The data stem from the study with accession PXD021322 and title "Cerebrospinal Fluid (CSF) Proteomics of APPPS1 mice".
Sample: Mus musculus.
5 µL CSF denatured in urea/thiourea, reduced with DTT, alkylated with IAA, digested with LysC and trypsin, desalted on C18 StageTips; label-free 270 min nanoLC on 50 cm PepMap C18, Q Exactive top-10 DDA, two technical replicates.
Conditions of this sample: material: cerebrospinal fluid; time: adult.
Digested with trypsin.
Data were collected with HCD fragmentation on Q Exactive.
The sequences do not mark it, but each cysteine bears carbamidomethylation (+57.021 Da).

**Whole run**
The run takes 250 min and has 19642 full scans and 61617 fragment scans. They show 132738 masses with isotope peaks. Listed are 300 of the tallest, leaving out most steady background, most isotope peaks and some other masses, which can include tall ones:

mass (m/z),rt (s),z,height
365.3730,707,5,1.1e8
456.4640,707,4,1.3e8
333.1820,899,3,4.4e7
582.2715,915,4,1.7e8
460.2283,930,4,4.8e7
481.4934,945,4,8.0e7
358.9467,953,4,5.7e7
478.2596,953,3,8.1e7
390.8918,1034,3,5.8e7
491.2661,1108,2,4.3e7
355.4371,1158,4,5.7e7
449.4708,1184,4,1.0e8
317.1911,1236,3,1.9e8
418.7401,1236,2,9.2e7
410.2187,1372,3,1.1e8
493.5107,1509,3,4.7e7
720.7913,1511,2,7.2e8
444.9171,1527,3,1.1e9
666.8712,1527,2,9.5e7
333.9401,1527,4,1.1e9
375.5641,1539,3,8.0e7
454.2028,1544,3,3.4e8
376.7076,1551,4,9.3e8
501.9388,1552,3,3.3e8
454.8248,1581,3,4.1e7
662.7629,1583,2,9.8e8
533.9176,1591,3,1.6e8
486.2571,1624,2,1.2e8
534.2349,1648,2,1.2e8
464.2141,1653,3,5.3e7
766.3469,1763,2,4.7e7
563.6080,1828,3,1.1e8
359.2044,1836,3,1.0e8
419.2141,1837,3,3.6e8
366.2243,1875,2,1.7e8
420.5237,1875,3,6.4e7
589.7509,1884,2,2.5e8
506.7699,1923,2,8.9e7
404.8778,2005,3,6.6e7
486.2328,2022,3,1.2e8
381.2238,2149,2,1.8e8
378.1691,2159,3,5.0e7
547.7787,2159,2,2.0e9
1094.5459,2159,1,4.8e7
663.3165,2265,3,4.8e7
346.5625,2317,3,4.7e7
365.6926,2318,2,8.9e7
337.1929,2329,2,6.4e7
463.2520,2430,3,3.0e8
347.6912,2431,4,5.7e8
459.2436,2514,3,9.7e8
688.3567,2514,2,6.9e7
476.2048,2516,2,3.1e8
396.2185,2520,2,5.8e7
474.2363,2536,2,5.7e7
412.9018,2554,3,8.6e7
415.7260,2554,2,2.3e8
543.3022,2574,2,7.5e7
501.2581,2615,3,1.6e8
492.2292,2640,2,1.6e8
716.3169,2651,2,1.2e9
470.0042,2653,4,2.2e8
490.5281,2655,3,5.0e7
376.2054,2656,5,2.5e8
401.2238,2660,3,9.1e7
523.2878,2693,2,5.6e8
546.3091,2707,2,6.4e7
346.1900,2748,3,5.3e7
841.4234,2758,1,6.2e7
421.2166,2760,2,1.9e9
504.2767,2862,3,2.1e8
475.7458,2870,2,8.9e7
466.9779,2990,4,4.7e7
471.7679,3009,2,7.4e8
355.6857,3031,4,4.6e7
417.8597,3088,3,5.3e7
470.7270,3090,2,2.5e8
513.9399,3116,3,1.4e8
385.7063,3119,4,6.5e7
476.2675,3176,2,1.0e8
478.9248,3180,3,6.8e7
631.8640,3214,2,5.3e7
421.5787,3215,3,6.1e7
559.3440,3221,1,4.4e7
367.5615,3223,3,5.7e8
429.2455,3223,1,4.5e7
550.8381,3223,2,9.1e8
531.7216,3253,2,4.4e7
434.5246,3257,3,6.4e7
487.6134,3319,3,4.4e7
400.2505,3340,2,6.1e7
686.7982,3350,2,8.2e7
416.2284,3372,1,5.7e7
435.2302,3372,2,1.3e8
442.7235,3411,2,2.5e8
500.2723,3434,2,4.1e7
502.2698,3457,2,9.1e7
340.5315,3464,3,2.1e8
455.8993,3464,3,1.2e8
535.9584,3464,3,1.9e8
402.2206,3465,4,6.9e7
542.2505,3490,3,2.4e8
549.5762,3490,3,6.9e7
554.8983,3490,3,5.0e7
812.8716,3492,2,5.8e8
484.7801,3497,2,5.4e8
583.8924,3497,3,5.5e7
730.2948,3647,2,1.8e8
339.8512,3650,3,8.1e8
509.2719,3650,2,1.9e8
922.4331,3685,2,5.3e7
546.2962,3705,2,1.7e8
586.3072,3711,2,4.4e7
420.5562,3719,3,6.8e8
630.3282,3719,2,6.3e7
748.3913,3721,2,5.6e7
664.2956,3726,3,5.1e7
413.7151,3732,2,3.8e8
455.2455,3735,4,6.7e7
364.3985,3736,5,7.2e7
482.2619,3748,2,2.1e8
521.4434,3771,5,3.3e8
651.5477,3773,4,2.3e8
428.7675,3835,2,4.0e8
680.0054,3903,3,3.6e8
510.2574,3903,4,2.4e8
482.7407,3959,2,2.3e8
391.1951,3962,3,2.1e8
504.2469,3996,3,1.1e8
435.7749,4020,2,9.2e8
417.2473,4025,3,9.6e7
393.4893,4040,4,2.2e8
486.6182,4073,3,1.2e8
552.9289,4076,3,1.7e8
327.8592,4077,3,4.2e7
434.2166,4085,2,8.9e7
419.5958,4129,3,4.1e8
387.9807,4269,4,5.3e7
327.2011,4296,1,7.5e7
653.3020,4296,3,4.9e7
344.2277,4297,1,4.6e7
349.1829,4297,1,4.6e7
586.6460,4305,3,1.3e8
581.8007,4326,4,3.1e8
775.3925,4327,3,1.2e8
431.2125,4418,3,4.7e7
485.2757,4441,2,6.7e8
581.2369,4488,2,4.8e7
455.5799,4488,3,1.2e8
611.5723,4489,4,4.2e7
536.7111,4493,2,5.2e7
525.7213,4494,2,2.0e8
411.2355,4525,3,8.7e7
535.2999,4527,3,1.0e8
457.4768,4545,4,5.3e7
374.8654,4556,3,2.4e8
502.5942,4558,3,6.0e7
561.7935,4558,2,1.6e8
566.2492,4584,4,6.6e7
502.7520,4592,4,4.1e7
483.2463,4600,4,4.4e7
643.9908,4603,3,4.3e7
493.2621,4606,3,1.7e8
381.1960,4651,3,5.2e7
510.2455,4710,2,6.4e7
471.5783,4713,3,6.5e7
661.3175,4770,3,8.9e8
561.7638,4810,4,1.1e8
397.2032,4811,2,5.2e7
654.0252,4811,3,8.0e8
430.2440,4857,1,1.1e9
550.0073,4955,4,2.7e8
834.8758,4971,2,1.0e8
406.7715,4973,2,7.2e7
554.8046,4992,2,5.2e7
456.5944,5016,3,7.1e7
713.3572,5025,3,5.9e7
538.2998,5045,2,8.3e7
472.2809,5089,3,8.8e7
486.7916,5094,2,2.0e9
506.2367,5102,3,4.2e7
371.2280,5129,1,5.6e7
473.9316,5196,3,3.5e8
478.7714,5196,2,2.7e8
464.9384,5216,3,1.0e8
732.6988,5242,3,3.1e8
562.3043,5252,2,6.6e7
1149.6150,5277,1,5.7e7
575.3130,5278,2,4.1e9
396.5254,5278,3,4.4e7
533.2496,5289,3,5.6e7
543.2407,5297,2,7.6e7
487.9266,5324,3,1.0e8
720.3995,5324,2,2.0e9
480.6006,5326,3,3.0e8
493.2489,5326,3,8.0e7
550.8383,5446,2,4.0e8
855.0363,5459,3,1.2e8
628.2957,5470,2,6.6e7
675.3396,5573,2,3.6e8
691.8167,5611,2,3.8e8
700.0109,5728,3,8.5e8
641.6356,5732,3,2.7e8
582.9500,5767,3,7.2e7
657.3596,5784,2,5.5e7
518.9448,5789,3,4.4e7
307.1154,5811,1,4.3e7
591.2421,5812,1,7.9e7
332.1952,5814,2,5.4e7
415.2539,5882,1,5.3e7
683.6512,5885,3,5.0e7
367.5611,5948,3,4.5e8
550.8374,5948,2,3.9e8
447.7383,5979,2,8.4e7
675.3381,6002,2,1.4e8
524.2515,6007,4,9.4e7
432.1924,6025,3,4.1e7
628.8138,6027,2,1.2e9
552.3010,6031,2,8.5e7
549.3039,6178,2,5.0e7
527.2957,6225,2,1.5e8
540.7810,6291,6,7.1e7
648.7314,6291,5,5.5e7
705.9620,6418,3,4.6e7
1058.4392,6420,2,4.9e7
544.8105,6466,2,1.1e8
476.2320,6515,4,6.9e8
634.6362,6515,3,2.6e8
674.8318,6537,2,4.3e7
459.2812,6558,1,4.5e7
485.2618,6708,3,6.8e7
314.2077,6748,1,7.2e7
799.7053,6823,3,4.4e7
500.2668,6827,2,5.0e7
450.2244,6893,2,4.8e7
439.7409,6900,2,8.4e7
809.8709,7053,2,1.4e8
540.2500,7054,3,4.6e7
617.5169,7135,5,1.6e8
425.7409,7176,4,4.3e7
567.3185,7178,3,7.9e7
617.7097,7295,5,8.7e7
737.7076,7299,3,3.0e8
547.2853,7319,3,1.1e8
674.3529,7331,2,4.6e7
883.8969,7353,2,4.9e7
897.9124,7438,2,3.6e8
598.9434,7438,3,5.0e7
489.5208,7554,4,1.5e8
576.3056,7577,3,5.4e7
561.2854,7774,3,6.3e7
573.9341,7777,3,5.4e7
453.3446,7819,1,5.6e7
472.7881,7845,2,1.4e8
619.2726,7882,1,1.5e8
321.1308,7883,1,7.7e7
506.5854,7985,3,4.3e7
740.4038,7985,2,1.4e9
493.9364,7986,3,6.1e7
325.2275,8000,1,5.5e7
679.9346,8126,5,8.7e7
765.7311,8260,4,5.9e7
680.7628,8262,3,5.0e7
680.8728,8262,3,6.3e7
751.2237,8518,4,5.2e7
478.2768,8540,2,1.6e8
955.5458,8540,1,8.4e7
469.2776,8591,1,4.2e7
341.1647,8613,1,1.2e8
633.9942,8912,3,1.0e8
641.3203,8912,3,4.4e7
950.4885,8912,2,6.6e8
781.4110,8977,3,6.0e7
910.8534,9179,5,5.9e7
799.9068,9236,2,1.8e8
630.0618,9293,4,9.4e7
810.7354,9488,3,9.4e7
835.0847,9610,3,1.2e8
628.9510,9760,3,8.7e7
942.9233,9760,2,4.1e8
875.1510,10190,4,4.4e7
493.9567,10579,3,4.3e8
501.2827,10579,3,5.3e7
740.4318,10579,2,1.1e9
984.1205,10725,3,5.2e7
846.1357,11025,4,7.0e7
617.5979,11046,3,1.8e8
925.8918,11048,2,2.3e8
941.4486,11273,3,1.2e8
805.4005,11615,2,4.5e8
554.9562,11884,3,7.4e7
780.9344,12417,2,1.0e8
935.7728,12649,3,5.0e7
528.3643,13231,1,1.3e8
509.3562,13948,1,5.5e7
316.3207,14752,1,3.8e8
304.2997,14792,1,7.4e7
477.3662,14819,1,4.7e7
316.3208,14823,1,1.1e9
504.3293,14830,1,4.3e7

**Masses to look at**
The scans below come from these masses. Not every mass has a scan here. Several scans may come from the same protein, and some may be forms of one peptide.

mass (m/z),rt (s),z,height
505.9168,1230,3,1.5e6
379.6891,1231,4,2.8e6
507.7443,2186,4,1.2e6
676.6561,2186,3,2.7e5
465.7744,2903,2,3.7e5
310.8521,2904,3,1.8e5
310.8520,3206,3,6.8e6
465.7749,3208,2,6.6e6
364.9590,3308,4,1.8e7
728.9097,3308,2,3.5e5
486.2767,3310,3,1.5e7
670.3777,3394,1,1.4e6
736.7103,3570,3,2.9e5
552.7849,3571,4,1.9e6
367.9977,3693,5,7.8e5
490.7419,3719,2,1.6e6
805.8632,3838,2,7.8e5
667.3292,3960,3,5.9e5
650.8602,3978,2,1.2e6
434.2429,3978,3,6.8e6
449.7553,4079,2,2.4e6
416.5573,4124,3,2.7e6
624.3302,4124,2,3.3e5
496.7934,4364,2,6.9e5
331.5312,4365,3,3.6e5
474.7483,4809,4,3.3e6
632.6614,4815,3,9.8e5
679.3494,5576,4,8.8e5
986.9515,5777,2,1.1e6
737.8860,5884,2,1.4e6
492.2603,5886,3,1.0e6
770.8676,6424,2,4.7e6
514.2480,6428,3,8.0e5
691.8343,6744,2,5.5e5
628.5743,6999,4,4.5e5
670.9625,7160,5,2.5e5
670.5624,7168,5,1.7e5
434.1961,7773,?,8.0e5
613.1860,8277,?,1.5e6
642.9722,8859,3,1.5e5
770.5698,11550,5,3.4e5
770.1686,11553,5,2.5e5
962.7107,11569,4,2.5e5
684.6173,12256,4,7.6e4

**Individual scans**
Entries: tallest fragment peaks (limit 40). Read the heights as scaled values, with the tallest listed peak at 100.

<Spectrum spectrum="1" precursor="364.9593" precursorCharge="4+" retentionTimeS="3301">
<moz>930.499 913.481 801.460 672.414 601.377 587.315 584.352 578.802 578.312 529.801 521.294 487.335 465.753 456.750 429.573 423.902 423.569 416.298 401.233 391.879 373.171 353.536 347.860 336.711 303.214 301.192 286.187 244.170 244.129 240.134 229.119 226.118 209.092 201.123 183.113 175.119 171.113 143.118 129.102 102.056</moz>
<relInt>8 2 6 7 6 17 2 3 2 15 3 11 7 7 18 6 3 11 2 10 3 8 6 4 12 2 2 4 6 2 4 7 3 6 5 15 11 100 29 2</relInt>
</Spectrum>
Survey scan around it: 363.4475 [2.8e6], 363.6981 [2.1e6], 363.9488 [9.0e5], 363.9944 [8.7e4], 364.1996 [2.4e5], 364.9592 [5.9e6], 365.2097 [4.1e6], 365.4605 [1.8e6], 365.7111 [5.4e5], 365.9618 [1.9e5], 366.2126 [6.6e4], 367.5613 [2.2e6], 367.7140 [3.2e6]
Peak annotations:
175.119 y1 +R
303.214 y2 +K
416.298 y3 +I
487.335 y4 +A
244.170 y4++
601.377 y5 +N
301.192 y5++
672.414 y6 +A
336.711 y6++
801.460 y7 +E
401.233 y7++
930.499 y8 +E
465.753 y8++
529.801 y9++ +K
353.536 y9+++
587.315 y10++ +D
391.879 y10+++
429.573 y11+++ +L
171.113 b2 +GI
286.187 y2-NH3
584.352 y5-NH3
913.481 y8-NH3
456.750 y8-H2O++
578.312 y10-H2O++
578.802 y10-NH3++
143.118 a2
201.123 int LD-CO
229.119 int LD
244.129 int DK
373.171 int DKE
102.056 imm E
Putative IDs:
1. GILDKEEANAIKR (99%)
Source protein: Secretogranin-3 (Scg3, P47867)

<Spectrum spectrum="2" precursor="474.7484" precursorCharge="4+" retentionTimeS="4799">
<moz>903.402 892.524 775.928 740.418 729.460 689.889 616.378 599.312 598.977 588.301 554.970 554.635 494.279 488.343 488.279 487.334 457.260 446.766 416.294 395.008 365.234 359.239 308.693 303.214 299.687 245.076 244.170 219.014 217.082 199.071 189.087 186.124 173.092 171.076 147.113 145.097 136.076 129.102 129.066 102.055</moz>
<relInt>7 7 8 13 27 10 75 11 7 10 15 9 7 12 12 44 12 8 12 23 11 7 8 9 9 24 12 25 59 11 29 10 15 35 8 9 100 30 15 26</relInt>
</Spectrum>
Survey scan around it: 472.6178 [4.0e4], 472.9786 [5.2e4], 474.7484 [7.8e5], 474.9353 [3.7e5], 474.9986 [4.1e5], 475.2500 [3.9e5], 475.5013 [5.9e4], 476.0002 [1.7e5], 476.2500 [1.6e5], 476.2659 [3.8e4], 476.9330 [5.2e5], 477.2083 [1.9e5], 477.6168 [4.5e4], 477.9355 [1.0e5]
Peak annotations:
147.113 y1 +K
303.214 y2 +R
416.294 y3 +I
487.334 y4 +A
244.170 y4++
616.378 y5 +E
308.693 y5++
729.460 y6 +L
365.234 y6++
892.524 y7 +Y
446.766 y7++
689.889 y12++
740.418 y13++ +T
775.928 y14++ +A
598.977 y16+++ +DE
217.082 b2 +TD
129.102 y1-H2O
299.687 y5-H2O++
199.071 b2-H2O
189.087 a2
145.097 int AT-CO
173.092 int AT
186.124 int GK
245.076 int DE
102.055 imm E
136.076 imm Y
599.312 y16+++ isotope
Putative IDs:
1. TDEATGKTEAYLEAIRK (99%)
Source protein: Secretogranin-3 (Scg3, P47867)

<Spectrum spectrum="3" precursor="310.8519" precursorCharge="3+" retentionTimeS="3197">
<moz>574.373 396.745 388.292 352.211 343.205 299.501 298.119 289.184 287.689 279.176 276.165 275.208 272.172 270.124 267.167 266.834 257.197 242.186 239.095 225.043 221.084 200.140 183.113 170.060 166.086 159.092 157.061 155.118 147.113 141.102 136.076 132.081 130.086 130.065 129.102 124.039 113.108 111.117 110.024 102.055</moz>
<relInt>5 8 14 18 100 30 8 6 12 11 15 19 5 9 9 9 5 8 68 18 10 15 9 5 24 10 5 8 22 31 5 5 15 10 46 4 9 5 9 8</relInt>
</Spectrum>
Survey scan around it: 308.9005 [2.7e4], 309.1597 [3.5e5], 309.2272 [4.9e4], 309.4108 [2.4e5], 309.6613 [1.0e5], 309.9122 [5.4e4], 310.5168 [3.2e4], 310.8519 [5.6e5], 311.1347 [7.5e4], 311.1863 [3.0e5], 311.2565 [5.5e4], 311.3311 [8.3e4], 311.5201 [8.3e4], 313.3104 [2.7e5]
Peak annotations:
147.113 y1 +K
275.208 y2 +K
388.292 y3 +L
574.373 y4 +W
287.689 y4++
352.211 y5++ +E
129.102 y1-H2O
130.086 y1-NH3
257.197 y2-H2O
279.176 y4-NH3++
343.205 y5-H2O++
200.140 a2
102.055 imm E
159.092 imm W
Putative IDs:
1. NIEWLKK (99%)
Source protein: Secretogranin-3 (Scg3, P47867)

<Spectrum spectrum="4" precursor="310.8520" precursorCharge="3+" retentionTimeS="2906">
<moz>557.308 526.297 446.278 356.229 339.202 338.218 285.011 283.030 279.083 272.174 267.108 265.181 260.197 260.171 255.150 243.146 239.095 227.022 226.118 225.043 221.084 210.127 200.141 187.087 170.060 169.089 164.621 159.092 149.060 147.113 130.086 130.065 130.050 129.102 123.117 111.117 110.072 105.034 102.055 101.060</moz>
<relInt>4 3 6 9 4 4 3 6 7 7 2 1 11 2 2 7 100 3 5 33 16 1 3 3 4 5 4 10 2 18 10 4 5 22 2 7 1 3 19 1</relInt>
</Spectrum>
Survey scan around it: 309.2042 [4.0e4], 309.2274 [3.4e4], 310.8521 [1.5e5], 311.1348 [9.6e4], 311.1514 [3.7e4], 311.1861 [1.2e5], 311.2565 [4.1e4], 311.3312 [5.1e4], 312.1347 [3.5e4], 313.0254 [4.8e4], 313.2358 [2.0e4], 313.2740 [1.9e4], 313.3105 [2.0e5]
Peak annotations:
147.113 y1 +K
260.197 y2 +L
446.278 y3 +W
243.146 b2 +KN
356.229 b3 +I
129.102 y1-H2O
130.086 y1-NH3
557.308 y4-H2O
226.118 b2-NH3
338.218 b3-H2O
339.202 b3-NH3
102.055 imm E
159.092 imm W
Putative IDs:
1. KNIEWLK (98%)
Source protein: Secretogranin-3 (Scg3, P47867)

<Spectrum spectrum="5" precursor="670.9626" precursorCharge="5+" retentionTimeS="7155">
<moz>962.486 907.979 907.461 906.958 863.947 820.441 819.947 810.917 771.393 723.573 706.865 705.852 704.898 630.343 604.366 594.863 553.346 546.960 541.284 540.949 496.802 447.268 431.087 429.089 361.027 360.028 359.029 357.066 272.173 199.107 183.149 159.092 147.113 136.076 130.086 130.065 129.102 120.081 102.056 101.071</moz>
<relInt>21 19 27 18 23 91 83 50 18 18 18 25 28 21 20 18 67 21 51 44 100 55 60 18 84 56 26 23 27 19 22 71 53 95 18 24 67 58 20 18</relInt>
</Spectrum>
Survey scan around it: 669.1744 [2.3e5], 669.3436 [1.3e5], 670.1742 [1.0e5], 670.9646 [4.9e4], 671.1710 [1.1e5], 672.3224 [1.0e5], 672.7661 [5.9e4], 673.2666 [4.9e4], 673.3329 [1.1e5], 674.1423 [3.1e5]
Peak annotations:
147.113 y1 +K
546.960 y14+++
447.268 b8++
496.802 b9++ +V
553.346 b10++ +L
704.898 b13++ +TSD
129.102 y1-H2O
130.086 y1-NH3
962.486 y17-NH3++
594.863 b11-H2O++
101.071 imm Q
102.056 imm E
Putative IDs:
1. RRPTPATLVLTSDQSSPEIDEDRIPNSLLK via the M+2 peak (45%)
2. RRPTPATLVLTSDQSSPEIDEDRIPN[Deamidated]SLLK via the M+1 peak (15%)
Source protein: Protein phosphatase 1 regulatory subunit 1A (Ppp1r1a, Q9ERT9), if the peptide is right

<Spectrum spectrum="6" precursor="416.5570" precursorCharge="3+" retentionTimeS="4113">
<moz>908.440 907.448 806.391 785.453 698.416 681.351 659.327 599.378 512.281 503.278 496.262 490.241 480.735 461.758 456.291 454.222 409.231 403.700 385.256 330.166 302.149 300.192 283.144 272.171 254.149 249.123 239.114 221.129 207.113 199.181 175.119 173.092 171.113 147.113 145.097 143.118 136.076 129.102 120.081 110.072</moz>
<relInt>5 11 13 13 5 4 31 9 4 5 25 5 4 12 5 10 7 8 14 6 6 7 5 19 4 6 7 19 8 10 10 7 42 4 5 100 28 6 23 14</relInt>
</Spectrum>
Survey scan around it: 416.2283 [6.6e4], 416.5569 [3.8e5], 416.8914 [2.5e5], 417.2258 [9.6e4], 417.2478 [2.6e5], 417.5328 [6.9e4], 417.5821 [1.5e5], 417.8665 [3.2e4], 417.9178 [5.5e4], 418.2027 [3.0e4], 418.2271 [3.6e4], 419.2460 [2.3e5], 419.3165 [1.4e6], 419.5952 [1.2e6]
Peak annotations:
175.119 y1 +R
272.171 y2 +P
409.231 y3 +H
496.262 y4 +S
659.327 y5 +Y
330.166 y5++
806.391 y6 +F
403.700 y6++
907.448 y7 +T
454.222 y7++
171.113 b2 +GI
480.735 y8-H2O++
143.118 a2
145.097 int AT-CO
173.092 int AT
221.129 int TF-CO
249.123 int TF
110.072 imm H
120.081 imm F
136.076 imm Y
Putative IDs:
1. GIVATFYSHPR (99%)
Source protein: Phosphatidylinositol-glycan-specific phospholipase D (Gpld1, O70362)

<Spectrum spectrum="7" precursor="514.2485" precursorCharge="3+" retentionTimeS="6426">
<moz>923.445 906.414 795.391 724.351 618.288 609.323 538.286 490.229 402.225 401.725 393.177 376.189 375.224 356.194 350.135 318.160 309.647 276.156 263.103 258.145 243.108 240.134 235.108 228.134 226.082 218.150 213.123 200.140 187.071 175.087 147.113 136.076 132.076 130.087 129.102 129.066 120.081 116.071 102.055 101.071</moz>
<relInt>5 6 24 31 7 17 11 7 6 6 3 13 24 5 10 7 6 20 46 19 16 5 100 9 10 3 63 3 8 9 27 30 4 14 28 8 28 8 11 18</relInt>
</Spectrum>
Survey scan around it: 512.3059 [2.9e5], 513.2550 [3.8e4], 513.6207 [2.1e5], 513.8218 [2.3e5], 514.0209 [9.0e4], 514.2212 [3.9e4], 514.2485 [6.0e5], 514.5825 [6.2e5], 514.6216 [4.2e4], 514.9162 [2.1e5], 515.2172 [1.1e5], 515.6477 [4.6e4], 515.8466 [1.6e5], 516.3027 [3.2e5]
Peak annotations:
147.113 y1 +K
276.156 y2 +E
375.224 y3 +V
538.286 y4 +Y
609.323 y5 +A
724.351 y6 +D
795.391 y7 +A
923.445 y8 +Q
263.103 b2 +DF
376.189 b3 +I
490.229 b4 +N
618.288 b5 +Q
129.102 y1-H2O
130.087 y1-NH3
258.145 y2-H2O
906.414 y8-NH3
235.108 a2
187.071 int AD
200.140 int IN-CO
228.134 int IN
243.108 int NQ
350.135 int DAY
356.194 int INQ
101.071 imm Q
102.055 imm E
120.081 imm F
136.076 imm Y
Putative IDs:
1. DFINQQADAYVEK (99%)
Source protein: Secretogranin-3 (Scg3, P47867)

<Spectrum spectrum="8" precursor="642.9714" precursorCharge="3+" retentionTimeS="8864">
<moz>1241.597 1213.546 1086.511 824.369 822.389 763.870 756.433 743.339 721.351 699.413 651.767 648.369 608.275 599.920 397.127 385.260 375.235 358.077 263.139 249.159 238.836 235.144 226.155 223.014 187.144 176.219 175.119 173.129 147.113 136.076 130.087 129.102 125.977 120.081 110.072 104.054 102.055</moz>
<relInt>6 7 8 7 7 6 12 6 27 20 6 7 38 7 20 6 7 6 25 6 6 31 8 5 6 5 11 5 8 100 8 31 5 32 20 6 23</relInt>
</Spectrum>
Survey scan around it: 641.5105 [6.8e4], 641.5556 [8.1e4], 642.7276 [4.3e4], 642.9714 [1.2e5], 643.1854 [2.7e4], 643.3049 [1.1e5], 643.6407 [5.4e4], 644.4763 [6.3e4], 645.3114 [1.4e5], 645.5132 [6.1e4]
Peak annotations:
147.113 y1 +K
608.275 y6
721.351 y7 +L
822.389 y8 +T
1086.511 y10 +YT
263.139 b2 +VY
129.102 y1-H2O
130.087 y1-NH3
824.369 b7-NH3
235.144 a2
104.054 imm M
136.076 imm Y
Putative IDs:
1. VYIYNGMYTTLGDMTGK (90%)
Source protein: Phosphatidylinositol-glycan-specific phospholipase D (Gpld1, O70362)

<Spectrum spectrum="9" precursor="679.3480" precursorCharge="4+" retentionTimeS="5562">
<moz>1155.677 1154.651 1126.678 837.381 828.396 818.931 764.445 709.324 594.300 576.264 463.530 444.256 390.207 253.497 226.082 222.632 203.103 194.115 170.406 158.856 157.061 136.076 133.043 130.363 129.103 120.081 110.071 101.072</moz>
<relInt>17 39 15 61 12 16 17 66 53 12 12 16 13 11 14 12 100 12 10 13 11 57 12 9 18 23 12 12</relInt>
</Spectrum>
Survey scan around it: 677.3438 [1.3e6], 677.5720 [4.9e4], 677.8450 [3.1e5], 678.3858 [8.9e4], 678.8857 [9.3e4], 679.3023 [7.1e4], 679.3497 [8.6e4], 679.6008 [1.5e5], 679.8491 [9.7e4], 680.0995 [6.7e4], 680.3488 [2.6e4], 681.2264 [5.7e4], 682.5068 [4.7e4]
Peak annotations:
390.207 y3 +TNR
594.300 y5 +GF
709.324 y6 +D
837.381 y7 +Q
818.931 b15++
203.103 a2
101.072 imm Q
120.081 imm F
Putative IDs:
1. TENQDGKIPEKVTPVAAVQDGFTNR (60%)
Source protein: Secretogranin-3 (Scg3, P47867), if the peptide is right

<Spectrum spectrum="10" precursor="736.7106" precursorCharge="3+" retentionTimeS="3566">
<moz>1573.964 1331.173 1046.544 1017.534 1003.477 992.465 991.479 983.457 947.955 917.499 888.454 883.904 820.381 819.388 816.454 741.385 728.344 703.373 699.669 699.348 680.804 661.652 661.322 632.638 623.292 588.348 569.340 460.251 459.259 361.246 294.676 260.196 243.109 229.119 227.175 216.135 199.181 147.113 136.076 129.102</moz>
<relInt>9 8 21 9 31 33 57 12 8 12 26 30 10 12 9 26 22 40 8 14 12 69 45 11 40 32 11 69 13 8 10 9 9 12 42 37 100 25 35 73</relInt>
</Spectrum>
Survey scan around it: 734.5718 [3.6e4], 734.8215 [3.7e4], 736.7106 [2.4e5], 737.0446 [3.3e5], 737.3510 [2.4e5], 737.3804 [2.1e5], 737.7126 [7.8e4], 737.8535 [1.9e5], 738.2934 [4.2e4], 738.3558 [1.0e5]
Peak annotations:
460.251 y4
588.348 y5 +K
294.676 y5++
703.373 y6 +D
816.454 y7 +L
917.499 y8 +T
459.259 y8++
1046.544 y9 +E
819.388 y14++
883.904 y15++ +E
947.955 y16++ +K
991.479 y17++ +S
227.175 b2 +LI
661.322 y11-NH3++
199.181 a2
216.135 int SK
229.119 int LD
136.076 imm Y
Putative IDs:
1. LISKEANNYEETLDKPTSR (99%)
Source protein: Secretogranin-3 (Scg3, P47867)

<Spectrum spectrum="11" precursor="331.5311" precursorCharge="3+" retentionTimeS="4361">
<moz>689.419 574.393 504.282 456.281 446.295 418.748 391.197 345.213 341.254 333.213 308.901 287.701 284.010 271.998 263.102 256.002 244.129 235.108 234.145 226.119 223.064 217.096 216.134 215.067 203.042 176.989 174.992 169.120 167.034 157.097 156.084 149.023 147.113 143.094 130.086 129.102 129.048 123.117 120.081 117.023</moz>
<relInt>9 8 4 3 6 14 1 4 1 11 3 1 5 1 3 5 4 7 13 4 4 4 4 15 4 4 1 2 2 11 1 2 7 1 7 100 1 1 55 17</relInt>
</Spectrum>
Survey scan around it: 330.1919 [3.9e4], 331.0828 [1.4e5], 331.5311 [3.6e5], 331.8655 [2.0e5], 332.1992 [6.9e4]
Peak annotations:
147.113 y1 +K
234.145 y2 +S
333.213 y3 +V
446.295 y4 +I
574.393 y5 +K
287.701 y5++
689.419 y6 +D
345.213 y6++
418.748 y7++ +F
157.097 b2 +GV
130.086 y1-NH3
216.134 y2-H2O
129.102 a2
235.108 int FD-CO
244.129 int DK
263.102 int FD
341.254 int KIV
391.197 int FDK
456.281 int DKIV
504.282 int FDKI
120.081 imm F
Putative IDs:
1. GVFDKIVSK (99%)
Source protein: Secretogranin-3 (Scg3, P47867)

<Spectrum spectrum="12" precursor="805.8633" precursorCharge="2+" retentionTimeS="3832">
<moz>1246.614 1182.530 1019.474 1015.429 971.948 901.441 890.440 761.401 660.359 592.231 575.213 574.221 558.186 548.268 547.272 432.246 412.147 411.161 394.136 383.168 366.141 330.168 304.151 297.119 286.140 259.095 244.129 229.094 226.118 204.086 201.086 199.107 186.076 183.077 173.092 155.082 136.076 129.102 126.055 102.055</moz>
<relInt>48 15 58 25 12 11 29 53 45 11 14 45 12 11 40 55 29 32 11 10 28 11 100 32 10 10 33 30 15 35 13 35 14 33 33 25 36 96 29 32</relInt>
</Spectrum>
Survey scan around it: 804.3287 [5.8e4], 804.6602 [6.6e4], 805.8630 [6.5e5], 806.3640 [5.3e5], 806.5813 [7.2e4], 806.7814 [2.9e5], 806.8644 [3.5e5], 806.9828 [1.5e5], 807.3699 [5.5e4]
Peak annotations:
304.151 y3 +PTS
432.246 y4 +K
547.272 y5 +D
660.359 y6 +L
761.401 y7 +T
890.440 y8 +E
1019.474 y9 +E
1182.530 y10 +Y
201.086 b2 +EA
592.231 b5 +NNY
286.140 y3-H2O
183.077 b2-H2O
297.119 b3-H2O
411.161 b4-H2O
412.147 b4-NH3
574.221 b5-H2O
575.213 b5-NH3
102.055 a1
173.092 a2
199.107 int PT
229.094 int NN
244.129 int DK
136.076 imm Y
Putative IDs:
1. EANNYEETLDKPTS (99%)
Source protein: Secretogranin-3 (Scg3, P47867)

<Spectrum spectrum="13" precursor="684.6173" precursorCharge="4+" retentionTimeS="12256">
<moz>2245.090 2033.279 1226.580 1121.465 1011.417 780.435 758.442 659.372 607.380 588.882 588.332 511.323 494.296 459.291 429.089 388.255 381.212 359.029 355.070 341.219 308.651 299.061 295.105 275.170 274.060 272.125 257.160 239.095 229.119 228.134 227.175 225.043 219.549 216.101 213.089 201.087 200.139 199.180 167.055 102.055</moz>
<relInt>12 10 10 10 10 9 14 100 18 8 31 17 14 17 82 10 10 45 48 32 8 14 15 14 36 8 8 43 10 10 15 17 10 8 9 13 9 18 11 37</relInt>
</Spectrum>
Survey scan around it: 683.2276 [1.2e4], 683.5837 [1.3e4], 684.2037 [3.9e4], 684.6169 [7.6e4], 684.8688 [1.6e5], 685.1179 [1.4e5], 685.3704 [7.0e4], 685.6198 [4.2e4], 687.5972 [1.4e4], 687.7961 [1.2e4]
Peak annotations:
275.170 y2 +QK
388.255 y3 +L
459.291 y4 +A
588.332 y5 +E
659.372 y6 +A
758.442 y7 +V
227.175 b2 +LL
341.219 b3 +N
511.323 b5 +LG
257.160 y2-H2O
494.296 b5-NH3
607.380 b6-NH3
199.180 a2
272.125 int AEA
102.055 imm E
Putative IDs:
1. LLNLGLITESQAHTLEDEVAEALQK (90%)
Source protein: Secretogranin-3 (Scg3, P47867)

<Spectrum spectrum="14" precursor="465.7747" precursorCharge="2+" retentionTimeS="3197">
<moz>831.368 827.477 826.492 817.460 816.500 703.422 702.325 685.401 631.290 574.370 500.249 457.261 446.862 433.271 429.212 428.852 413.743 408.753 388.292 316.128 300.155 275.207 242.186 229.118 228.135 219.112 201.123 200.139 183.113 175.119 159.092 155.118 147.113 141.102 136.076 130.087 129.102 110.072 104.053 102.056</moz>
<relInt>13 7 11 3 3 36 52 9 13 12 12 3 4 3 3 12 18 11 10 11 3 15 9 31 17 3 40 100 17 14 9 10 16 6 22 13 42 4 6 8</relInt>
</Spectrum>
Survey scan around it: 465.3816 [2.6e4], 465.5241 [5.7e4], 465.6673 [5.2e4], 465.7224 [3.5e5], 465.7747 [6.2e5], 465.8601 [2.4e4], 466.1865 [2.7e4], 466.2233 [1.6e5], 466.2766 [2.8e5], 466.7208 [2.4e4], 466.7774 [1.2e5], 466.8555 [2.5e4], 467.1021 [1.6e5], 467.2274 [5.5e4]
The same neutral mass as scan 3, at another charge and at about the same time. Recurring here: scan 3's y1, y2, y3 and y4.
Peak annotations:
147.113 y1 +K
275.207 y2 +K
388.292 y3 +L
574.370 y4 +W
703.422 y5 +E
816.500 y6 +I
408.753 y6++
228.135 b2 +NI
129.102 y1-H2O
130.087 y1-NH3
685.401 y5-H2O
200.139 a2
457.261 prec-NH3++
242.186 int LK
316.128 int EW
429.212 int IEW
102.056 imm E
159.092 imm W
Putative IDs:
1. NIEWLKK (99%)
Source protein: Secretogranin-3 (Scg3, P47867)

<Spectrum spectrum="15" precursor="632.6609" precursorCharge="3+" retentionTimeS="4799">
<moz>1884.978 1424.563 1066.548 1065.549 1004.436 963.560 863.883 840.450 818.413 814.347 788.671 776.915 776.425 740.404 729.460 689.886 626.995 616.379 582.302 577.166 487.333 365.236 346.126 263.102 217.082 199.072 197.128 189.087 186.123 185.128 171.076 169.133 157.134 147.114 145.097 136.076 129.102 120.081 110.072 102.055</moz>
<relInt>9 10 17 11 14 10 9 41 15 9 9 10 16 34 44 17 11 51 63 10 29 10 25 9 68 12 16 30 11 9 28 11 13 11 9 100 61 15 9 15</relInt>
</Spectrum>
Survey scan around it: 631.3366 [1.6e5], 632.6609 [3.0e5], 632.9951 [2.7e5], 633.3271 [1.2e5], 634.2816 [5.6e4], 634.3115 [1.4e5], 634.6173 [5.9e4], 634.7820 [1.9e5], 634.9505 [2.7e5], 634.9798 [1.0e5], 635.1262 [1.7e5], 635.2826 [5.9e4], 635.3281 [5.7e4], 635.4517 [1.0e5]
Same neutral mass as scan 2, in a different charge state and at about the same time. The peaks in common include that scan's b2, y1, y4, y5, y6, y6++, y12++ and y13++.
Peak annotations:
147.114 y1 +K
487.333 y4 +AIR
616.379 y5 +E
729.460 y6 +L
365.236 y6++
963.560 y8 +AY
689.886 y12++
740.404 y13++ +T
840.450 y15++ +EA
217.082 b2 +TD
346.126 b3 +E
1004.436 b10
129.102 y1-H2O
199.072 b2-H2O
189.087 a2
626.995 prec-NH3+++
157.134 int AI-CO
185.128 int AI
186.123 int GK
102.055 imm E
136.076 imm Y
Putative IDs:
1. TDEATGKTEAYLEAIRK (99%)
Source protein: Secretogranin-3 (Scg3, P47867)

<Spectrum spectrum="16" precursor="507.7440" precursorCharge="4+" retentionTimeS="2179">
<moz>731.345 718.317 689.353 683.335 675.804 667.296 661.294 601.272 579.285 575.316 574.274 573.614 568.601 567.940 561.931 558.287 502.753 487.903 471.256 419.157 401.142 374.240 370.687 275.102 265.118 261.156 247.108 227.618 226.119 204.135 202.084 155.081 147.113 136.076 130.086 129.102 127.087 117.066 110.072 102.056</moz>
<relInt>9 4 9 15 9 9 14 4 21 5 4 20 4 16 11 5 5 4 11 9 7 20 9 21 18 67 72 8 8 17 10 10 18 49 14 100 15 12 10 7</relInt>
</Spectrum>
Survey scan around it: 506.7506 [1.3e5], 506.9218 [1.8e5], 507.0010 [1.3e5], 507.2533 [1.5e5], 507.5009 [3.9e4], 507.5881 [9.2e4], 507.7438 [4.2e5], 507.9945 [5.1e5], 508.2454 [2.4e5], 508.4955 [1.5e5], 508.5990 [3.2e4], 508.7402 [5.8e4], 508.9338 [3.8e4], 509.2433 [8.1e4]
Peak annotations:
147.113 y1 +K
204.135 y2 +G
261.156 y3 +G
374.240 y4 +L
575.316 y6 +SN
689.353 y7 +N
675.804 y13++
579.285 y17+++
129.102 y1-H2O
130.086 y1-NH3
471.256 y5-NH3
558.287 y6-NH3
667.296 y13-NH3++
731.345 y14-NH3++
275.102 b2-H2O
419.157 b4-H2O
661.294 b12-H2O++
718.317 b13-H2O++
102.056 a1
265.118 a2
202.084 int NS
136.076 imm Y
Putative IDs:
1. EYGSLKDSTKDDNSNLGGK (90%)
Source protein: Secretogranin-3 (Scg3, P47867)

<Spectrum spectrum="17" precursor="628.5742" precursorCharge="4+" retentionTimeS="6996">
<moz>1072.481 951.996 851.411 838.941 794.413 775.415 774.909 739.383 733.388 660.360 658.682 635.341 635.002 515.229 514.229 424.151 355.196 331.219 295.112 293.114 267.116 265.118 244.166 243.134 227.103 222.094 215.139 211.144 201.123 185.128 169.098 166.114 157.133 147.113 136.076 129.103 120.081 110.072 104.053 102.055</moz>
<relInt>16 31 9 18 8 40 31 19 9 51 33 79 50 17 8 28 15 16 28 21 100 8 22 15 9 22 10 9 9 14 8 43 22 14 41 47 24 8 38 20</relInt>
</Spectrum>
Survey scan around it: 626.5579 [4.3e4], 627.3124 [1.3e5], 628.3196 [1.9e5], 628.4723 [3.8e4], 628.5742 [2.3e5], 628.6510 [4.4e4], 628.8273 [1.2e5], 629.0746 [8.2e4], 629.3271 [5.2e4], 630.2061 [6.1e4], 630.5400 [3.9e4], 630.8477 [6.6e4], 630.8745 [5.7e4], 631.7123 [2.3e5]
Peak annotations:
331.219 y2 +RR
166.114 y2++
660.360 y12++
774.909 y14++ +TQ
838.941 y15++ +K
951.996 y17++ +PE
635.002 y17+++
658.682 y18+++ +A
739.383 y20+++ +EL
295.112 b2 +MY
424.151 b3 +E
243.134 y4-H2O++
267.116 a2
157.133 int LA-CO
169.098 int AP
185.128 int LA
201.123 int LS
227.103 int PE
265.118 int YE-CO
293.114 int YE
355.196 int PEK
102.055 imm E
104.053 imm M
120.081 imm F
136.076 imm Y
635.341 y17+++ isotope
775.415 y14++ isotope
Putative IDs:
1. MYELAPEKTQPALLSTFSGDRR via the M+1 peak (90%)
Source protein: Phosphatidylinositol-glycan-specific phospholipase D (Gpld1, O70362)

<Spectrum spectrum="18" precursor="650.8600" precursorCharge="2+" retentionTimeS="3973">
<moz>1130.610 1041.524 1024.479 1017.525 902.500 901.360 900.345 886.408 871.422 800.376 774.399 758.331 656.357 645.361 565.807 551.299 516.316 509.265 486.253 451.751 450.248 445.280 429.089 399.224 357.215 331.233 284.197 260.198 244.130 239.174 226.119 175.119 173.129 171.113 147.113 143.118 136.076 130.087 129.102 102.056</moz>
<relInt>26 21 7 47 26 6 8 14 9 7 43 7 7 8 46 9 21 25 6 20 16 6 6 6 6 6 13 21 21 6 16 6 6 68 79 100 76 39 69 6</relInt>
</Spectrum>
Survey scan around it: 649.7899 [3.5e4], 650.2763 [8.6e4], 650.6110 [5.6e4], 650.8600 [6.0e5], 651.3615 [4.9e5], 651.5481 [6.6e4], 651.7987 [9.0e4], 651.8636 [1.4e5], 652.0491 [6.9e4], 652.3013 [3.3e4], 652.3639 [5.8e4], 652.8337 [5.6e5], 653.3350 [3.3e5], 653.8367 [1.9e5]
Compared with scan 1, this peptide measures about 156.10 Da lighter. The peaks in common include that scan's b2. Moved by the same mass: that scan's y2 to 147.113 (y1 here), y3 to 260.198 (y2 here), y4 to 331.233 (y3 here), y5 to 445.280 (y4 here), y6 to 516.316 (y5 here).
Peak annotations:
147.113 y1 +K
260.198 y2 +I
331.233 y3 +A
445.280 y4 +N
516.316 y5 +A
645.361 y6 +E
774.399 y7 +E
902.500 y8 +K
451.751 y8++
1017.525 y9 +D
509.265 y9++
1130.610 y10 +L
565.807 y10++
171.113 b2 +GI
284.197 b3 +L
399.224 b4 +D
656.357 b6 +KE
1041.524 b10
129.102 y1-H2O
130.087 y1-NH3
143.118 a2
244.130 int DK
357.215 int LDK
486.253 int LDKE
102.056 imm E
Putative IDs:
1. GILDKEEANAIK (99%)
Source protein: Secretogranin-3 (Scg3, P47867)

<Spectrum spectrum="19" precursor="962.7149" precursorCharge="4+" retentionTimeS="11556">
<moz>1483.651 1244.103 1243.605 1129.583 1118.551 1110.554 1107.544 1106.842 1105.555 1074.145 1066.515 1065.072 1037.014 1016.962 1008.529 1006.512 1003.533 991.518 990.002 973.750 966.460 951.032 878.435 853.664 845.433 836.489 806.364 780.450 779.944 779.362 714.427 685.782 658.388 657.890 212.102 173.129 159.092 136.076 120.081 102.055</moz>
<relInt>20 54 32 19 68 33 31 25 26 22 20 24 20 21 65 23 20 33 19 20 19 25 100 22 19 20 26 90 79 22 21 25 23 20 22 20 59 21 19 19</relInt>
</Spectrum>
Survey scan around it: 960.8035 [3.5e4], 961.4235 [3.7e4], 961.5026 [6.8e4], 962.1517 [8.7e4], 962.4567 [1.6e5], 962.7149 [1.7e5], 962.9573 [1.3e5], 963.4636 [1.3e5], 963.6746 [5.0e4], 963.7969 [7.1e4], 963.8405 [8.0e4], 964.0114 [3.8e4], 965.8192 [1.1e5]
Peak annotations:
1006.512 y9
1107.544 y10 +T
1037.014 y18++
1118.551 y19++ +Y
685.782 b11++
1483.651 b12 +L
806.364 b13++ +Q
102.055 imm E
120.081 imm F
136.076 imm Y
Putative IDs:
1. TNPHREDDFEELQYFPNFYALLTSIDSEKEAK via the M+1 peak (60%)
Source protein: Secretogranin-3 (Scg3, P47867), if the peptide is right

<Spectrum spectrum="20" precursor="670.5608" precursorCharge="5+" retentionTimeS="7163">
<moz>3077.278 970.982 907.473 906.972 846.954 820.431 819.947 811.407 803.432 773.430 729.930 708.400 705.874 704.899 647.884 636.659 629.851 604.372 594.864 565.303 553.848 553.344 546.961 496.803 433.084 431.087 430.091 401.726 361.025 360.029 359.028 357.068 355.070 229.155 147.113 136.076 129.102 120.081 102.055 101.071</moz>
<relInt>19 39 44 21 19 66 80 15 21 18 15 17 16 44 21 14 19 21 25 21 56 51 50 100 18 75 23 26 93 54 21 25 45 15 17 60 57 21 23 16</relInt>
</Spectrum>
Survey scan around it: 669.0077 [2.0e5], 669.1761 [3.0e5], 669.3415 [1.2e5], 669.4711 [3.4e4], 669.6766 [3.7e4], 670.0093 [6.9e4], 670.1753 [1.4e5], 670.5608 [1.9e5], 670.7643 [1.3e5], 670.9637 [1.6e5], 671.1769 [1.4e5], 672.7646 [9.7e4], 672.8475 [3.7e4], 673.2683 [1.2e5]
Peak annotations:
147.113 y1 +K
819.947 y14++
546.961 y14+++
906.972 y16++ +SS
496.803 b9++
553.344 b10++ +L
704.899 b13++ +TSD
129.102 y1-H2O
594.864 b11-H2O++
803.432 b15-H2O++
846.954 b16-H2O++
101.071 imm Q
102.055 imm E
553.848 b10++ isotope
907.473 y16++ isotope
Putative IDs:
1. RRPTPATLVLTSDQSSPEIDEDRIPNSLLK (60%)
Source protein: Protein phosphatase 1 regulatory subunit 1A (Ppp1r1a, Q9ERT9), if the peptide is right

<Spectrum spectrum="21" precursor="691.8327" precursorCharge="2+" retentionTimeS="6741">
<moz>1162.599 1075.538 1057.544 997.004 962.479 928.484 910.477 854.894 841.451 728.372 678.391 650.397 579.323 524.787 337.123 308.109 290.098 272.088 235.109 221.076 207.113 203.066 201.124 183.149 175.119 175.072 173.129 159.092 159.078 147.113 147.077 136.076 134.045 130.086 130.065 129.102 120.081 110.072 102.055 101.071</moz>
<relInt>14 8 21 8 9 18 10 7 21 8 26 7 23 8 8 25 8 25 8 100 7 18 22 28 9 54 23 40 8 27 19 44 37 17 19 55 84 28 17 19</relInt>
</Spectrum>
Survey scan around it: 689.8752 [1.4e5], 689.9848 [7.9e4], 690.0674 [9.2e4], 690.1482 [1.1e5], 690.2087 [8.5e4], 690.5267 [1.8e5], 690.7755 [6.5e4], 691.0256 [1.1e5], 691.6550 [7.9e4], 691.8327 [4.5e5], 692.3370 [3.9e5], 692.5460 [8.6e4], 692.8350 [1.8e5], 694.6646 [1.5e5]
Peak annotations:
134.045 y1 +D
221.076 y2 +S
308.109 y3 +S
201.124 b2 +LS
579.323 b6
678.391 b7 +V
841.451 b8 +Y
928.484 b9 +S
1075.538 b10 +F
1162.599 b11 +S
203.066 y2-H2O
290.098 y3-H2O
910.477 b9-H2O
1057.544 b10-H2O
173.129 a2
650.397 a7
147.077 int SS-CO
175.072 int SS
207.113 int SF-CO
235.109 int SF
110.072 imm H
120.081 imm F
136.076 imm Y
Putative IDs:
1. LSGALHVYSFSSD (99%)
Source protein: Phosphatidylinositol-glycan-specific phospholipase D (Gpld1, O70362)

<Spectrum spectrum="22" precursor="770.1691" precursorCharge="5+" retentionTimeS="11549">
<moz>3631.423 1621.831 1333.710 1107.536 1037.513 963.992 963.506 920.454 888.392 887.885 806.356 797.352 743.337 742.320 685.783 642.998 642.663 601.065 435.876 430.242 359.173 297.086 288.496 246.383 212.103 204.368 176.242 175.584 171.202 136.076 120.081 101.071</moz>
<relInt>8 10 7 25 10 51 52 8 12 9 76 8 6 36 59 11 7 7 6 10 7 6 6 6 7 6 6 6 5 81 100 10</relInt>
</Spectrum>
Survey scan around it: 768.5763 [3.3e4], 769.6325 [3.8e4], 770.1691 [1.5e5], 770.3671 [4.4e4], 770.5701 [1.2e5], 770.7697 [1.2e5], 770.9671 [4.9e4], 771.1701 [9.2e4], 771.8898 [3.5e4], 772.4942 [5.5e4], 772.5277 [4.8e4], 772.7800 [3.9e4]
Peak annotations:
1107.536 y10
1333.710 y12 +LL
963.506 y17++
642.663 y17+++
685.783 b11++
742.320 b12++ +L
806.356 b13++ +Q
887.885 b14++ +Y
359.173 b6-H2O++
797.352 b13-H2O++
212.103 int NP
101.071 imm Q
120.081 imm F
136.076 imm Y
642.998 y17+++ isotope
888.392 b14++ isotope
Putative IDs:
1. TNPHREDDFEELQYFPNFYALLTSIDSEKEAK (60%)
Source protein: Secretogranin-3 (Scg3, P47867), if the peptide is right

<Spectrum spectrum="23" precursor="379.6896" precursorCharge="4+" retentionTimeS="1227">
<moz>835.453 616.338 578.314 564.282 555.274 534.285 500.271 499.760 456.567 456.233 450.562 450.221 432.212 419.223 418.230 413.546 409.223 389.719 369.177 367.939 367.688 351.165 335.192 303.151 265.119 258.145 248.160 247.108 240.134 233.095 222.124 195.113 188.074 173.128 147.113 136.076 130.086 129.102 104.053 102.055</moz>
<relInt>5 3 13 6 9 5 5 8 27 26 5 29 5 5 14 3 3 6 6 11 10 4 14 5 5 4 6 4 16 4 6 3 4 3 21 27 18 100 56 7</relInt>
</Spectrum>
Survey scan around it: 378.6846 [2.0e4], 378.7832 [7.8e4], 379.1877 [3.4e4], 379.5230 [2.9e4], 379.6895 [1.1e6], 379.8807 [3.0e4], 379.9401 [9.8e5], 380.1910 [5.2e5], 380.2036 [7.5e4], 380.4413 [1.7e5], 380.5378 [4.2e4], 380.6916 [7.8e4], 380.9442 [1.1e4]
Peak annotations:
147.113 y1 +K
248.160 y2 +T
335.192 y3 +S
450.221 y4 +D
578.314 y5 +K
389.719 y7++ +SL
835.453 y8 +G
418.230 y8++
499.760 y9++ +Y
564.282 y10++ +E
419.223 y11+++ +K
129.102 y1-H2O
130.086 y1-NH3
432.212 y4-H2O
409.223 y8-H2O++
555.274 y10-H2O++
233.095 a2
240.134 int EK-H2O
258.145 int EK
102.055 imm E
104.053 imm M
136.076 imm Y
Putative IDs:
1. MEKEYGSLKDSTK (99%)
Source protein: Secretogranin-3 (Scg3, P47867)

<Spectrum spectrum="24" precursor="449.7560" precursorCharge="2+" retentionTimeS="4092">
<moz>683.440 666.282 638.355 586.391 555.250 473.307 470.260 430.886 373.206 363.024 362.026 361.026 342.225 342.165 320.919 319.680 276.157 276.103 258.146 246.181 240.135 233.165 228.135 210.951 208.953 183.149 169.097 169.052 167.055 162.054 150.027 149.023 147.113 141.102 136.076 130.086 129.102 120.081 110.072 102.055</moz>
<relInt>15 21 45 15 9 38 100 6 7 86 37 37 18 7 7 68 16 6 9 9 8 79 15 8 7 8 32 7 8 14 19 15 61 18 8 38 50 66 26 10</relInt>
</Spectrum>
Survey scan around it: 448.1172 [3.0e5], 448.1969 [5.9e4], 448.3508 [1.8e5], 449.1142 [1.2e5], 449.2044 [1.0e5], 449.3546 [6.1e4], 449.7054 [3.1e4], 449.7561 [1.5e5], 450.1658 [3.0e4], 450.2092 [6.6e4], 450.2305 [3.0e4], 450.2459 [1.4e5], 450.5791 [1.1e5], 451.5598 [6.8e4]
Peak annotations:
147.113 y1 +K
276.157 y2 +E
373.206 y3 +P
470.260 y4 +P
638.355 y6 +PA
319.680 y6++
129.102 y1-H2O
130.086 y1-NH3
258.146 y2-H2O
233.165 a2
141.102 int PA-CO
169.097 int PA
102.055 imm E
120.081 imm F
Putative IDs:
1. LFPAPPEK (85%)
Source protein: Secretogranin-3 (Scg3, P47867)

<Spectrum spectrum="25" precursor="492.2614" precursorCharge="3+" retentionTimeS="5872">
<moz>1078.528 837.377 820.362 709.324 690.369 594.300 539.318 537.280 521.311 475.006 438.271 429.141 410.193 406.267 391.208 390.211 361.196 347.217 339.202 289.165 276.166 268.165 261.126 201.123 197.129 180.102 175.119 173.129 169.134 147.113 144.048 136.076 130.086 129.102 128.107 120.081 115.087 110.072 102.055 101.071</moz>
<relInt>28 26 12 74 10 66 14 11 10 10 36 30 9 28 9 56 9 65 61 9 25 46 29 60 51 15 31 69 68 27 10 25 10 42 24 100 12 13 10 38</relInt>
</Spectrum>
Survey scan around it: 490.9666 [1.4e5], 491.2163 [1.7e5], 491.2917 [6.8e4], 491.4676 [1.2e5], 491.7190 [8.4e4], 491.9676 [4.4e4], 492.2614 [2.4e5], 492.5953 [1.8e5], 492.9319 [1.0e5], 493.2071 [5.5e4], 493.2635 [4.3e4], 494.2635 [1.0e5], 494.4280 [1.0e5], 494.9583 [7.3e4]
Peak annotations:
175.119 y1 +R
289.165 y2 +N
390.211 y3 +T
537.280 y4 +F
594.300 y5 +G
709.324 y6 +D
837.377 y7 +Q
1078.528 y10 +AAV
201.123 b2 +VT
539.318 b6
820.362 y7-NH3
410.193 y7-H2O++
521.311 b6-H2O
173.129 a2
169.134 int PV-CO
197.129 int PV
268.165 int PVA
339.202 int PVAA
438.271 int PVAAV
101.071 imm Q
120.081 imm F
Putative IDs:
1. VTPVAAVQDGFTNR (99%)
Source protein: Secretogranin-3 (Scg3, P47867)

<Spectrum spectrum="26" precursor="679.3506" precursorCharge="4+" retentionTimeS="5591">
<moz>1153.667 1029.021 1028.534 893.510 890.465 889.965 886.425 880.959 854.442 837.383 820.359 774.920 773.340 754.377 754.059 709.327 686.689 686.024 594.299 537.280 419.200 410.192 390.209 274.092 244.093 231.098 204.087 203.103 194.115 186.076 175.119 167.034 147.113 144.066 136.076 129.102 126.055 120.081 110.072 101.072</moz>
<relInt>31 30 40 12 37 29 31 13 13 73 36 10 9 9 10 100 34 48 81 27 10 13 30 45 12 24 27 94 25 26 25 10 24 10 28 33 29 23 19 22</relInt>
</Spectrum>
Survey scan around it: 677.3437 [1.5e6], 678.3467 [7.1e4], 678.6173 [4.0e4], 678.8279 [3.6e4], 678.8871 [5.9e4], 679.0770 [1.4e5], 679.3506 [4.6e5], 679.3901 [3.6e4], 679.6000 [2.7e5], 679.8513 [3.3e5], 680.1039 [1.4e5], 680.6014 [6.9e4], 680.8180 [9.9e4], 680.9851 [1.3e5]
Relative to scan 25, this peptide measures about 1239.61 Da heavier. Recurring here: scan 25's y1, y3, y4, y5, y6 and y7.
Peak annotations:
175.119 y1 +R
390.209 y3 +TN
537.280 y4 +F
594.299 y5 +G
709.327 y6 +D
837.383 y7 +Q
419.200 y7++
231.098 b2 +TE
773.340 b7
886.425 b8 +I
854.442 b16++
889.965 b17++ +A
820.359 y7-NH3
410.192 y7-H2O++
880.959 b17-H2O++
203.103 a2
244.093 int EN
101.072 imm Q
120.081 imm F
890.465 b17++ isotope
Putative IDs:
1. TENQDGKIPEKVTPVAAVQDGFTNR (90%)
Source protein: Secretogranin-3 (Scg3, P47867)

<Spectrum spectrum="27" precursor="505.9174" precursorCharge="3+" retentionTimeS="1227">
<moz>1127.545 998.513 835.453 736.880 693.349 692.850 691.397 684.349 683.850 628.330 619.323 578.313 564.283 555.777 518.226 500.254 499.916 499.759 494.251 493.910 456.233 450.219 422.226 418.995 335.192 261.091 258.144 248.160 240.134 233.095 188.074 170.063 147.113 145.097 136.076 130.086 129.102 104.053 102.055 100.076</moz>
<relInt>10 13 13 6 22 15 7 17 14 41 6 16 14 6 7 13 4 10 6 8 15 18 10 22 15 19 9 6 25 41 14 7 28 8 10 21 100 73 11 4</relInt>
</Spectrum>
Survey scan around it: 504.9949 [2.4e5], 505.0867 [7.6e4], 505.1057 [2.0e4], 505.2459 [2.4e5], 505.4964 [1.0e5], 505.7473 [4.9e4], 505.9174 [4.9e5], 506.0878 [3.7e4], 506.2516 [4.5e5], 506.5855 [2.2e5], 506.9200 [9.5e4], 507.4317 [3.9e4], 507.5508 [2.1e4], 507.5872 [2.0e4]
The same neutral mass as scan 23, at another charge and at about the same time. The peaks in common include that scan's y1, y2, y3, y4, y5, y8, y9++ and y10++.
Peak annotations:
147.113 y1 +K
248.160 y2 +T
335.192 y3 +S
450.219 y4 +D
578.313 y5 +K
691.397 y6 +L
835.453 y8 +GS
998.513 y9 +Y
499.759 y9++
564.283 y10++ +E
628.330 y11++ +K
692.850 y12++ +E
261.091 b2 +ME
518.226 b4 +KE
129.102 y1-H2O
130.086 y1-NH3
619.323 y11-H2O++
683.850 y12-H2O++
233.095 a2
499.916 prec-H2O+++
240.134 int EK-H2O
258.144 int EK
102.055 imm E
104.053 imm M
136.076 imm Y
684.349 y12-H2O++ isotope
693.349 y12++ isotope
Putative IDs:
1. MEKEYGSLKDSTK (99%)
Source protein: Secretogranin-3 (Scg3, P47867)

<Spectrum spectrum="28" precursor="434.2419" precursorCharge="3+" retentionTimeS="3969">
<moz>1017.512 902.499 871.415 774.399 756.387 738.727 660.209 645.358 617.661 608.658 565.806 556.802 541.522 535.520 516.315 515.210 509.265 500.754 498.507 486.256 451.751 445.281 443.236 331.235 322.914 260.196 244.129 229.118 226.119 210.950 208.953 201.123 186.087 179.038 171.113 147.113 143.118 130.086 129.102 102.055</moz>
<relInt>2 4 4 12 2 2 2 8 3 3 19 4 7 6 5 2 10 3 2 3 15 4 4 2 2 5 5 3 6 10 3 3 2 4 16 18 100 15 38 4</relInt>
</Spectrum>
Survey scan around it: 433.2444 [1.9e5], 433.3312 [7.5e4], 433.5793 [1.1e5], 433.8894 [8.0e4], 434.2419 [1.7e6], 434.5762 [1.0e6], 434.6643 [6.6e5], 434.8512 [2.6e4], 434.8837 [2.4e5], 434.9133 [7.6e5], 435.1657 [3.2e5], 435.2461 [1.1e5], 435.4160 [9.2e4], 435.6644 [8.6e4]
Same neutral mass as scan 18, at another charge and at about the same time. The peaks in common include that scan's y5, y6, y7, y8, y8++, y9, y9++ and y10++.
Peak annotations:
147.113 y1 +K
260.196 y2 +I
331.235 y3 +A
445.281 y4 +N
516.315 y5 +A
645.358 y6 +E
774.399 y7 +E
902.499 y8 +K
451.751 y8++
1017.512 y9 +D
509.265 y9++
565.806 y10++ +L
171.113 b2 +GI
129.102 y1-H2O
130.086 y1-NH3
756.387 y7-H2O
443.236 y8-NH3++
500.754 y9-NH3++
556.802 y10-H2O++
143.118 a2
186.087 int AN
201.123 int LD-CO
229.118 int LD
244.129 int DK
486.256 int LDKE
102.055 imm E
Putative IDs:
1. GILDKEEANAIK (99%)
Source protein: Secretogranin-3 (Scg3, P47867)

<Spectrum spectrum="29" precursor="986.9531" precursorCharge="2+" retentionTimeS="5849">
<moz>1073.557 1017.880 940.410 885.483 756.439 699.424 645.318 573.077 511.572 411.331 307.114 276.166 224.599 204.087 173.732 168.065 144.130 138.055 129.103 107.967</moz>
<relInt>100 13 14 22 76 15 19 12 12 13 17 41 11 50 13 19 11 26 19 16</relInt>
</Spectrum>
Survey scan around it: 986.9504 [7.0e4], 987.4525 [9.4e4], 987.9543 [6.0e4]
Peak annotations: none
Putative IDs: unknown

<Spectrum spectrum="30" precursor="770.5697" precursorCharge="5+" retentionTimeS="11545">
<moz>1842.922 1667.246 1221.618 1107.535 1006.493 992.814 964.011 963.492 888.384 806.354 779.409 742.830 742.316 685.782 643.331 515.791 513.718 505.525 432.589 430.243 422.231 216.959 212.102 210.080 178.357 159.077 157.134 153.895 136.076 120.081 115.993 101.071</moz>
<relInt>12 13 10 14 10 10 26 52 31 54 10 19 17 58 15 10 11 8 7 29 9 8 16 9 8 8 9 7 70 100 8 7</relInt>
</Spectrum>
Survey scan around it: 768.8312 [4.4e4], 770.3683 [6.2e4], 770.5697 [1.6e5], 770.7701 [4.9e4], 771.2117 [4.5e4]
Peak annotations:
1006.493 y9
1107.535 y10 +T
963.492 y17++
685.782 b11++
742.316 b12++ +L
806.354 b13++ +Q
212.102 int NP
101.071 imm Q
120.081 imm F
136.076 imm Y
Putative IDs:
1. TNPHREDDFEELQYFPNFYALLTSIDSEKEAK via the M+2 peak (60%)
Source protein: Secretogranin-3 (Scg3, P47867), if the peptide is right

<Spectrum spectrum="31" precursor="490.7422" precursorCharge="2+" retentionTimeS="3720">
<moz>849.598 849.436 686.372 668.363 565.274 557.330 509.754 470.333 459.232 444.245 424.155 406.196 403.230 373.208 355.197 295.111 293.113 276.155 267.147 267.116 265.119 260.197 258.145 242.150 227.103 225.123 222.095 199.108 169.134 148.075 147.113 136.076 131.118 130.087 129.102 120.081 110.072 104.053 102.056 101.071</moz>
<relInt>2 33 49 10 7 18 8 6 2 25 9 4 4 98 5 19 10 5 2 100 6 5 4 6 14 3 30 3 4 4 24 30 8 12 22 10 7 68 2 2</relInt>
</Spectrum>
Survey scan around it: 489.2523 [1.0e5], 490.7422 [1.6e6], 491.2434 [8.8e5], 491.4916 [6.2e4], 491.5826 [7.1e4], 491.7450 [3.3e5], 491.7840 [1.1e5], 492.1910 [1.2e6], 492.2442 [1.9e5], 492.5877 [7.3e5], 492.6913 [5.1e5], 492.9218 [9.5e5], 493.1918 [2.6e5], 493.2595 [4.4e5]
Peak annotations:
147.113 y1 +K
276.155 y2 +E
373.208 y3 +P
444.245 y4 +A
557.330 y5 +L
686.372 y6 +E
849.436 y7 +Y
295.111 b2 +MY
424.155 b3 +E
129.102 y1-H2O
130.087 y1-NH3
258.145 y2-H2O
355.197 y3-H2O
668.363 y6-H2O
267.116 a2
199.108 int PE-CO
227.103 int PE
265.119 int YE-CO
293.113 int YE
406.196 int YEL
102.056 imm E
104.053 imm M
136.076 imm Y
Putative IDs:
1. MYELAPEK (99%)
Source protein: Phosphatidylinositol-glycan-specific phospholipase D (Gpld1, O70362)

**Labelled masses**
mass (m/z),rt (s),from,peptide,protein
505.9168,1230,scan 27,MEKEYGSLKDSTK,Scg3
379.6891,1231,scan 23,MEKEYGSLKDSTK,Scg3
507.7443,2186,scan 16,EYGSLKDSTKDDNSNLGGK,Scg3
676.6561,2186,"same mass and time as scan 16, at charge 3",EYGSLKDSTKDDNSNLGGK,Scg3
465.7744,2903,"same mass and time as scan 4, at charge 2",KNIEWLK,Scg3
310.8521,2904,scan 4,KNIEWLK,Scg3
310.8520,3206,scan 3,NIEWLKK,Scg3
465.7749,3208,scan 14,NIEWLKK,Scg3
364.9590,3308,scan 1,GILDKEEANAIKR,Scg3
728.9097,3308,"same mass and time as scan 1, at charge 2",GILDKEEANAIKR,Scg3
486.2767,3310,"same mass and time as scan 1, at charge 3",GILDKEEANAIKR,Scg3
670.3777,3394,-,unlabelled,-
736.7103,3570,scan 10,LISKEANNYEETLDKPTSR,Scg3
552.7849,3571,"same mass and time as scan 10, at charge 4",LISKEANNYEETLDKPTSR,Scg3
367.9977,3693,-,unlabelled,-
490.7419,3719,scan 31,MYELAPEK,Gpld1
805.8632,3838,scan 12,EANNYEETLDKPTS,Scg3
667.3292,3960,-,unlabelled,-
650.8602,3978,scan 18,GILDKEEANAIK,Scg3
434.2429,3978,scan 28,GILDKEEANAIK,Scg3
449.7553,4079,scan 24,LFPAPPEK,Scg3
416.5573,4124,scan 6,GIVATFYSHPR,Gpld1
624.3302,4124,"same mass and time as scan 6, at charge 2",GIVATFYSHPR,Gpld1
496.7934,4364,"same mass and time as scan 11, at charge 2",GVFDKIVSK,Scg3
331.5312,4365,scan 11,GVFDKIVSK,Scg3
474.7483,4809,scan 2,TDEATGKTEAYLEAIRK,Scg3
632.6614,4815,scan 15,TDEATGKTEAYLEAIRK,Scg3
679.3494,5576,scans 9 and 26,TENQDGKIPEKVTPVAAVQDGFTNR,Scg3
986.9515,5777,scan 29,unlabelled,-
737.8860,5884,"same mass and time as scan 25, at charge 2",VTPVAAVQDGFTNR,Scg3
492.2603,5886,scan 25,VTPVAAVQDGFTNR,Scg3
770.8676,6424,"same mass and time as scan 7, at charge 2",DFINQQADAYVEK,Scg3
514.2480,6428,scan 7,DFINQQADAYVEK,Scg3
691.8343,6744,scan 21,LSGALHVYSFSSD,Gpld1
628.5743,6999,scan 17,MYELAPEKTQPALLSTFSGDRR via the M+1 peak,Gpld1
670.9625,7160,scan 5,RRPTPATLVLTSDQSSPEIDEDRIPNSLLK via the M+2 peak (only a guess),"Ppp1r1a, if the peptide is right"
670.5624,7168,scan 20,RRPTPATLVLTSDQSSPEIDEDRIPNSLLK (uncertain),"Ppp1r1a, if the peptide is right"
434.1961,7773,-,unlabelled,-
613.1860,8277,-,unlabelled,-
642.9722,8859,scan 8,VYIYNGMYTTLGDMTGK,Gpld1
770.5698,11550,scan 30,TNPHREDDFEELQYFPNFYALLTSIDSEKEAK via the M+2 peak (uncertain),"Scg3, if the peptide is right"
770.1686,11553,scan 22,TNPHREDDFEELQYFPNFYALLTSIDSEKEAK (uncertain),"Scg3, if the peptide is right"
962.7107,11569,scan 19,TNPHREDDFEELQYFPNFYALLTSIDSEKEAK via the M+1 peak (uncertain),"Scg3, if the peptide is right"
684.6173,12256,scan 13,LLNLGLITESQAHTLEDEVAEALQK,Scg3

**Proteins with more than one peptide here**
- Scans 1, 2, 3, 4, 7, 10, 11, 12, 13, 14, 15, 16, 18, 23, 24, 25, 26, 27 and 28: 15 peptides of Secretogranin-3 (Scg3, P47867). These scans cover residues 169-246, 357-364, 379-424 and 441-466 of its 471 residues. Scans 9, 19, 22 and 30 may belong here too.
- Scans 6, 8, 17, 21 and 31: 5 peptides of Phosphatidylinositol-glycan-specific phospholipase D (Gpld1, O70362). These scans cover residues 540-550, 690-711, 755-771 and 825-837 of its 837 residues.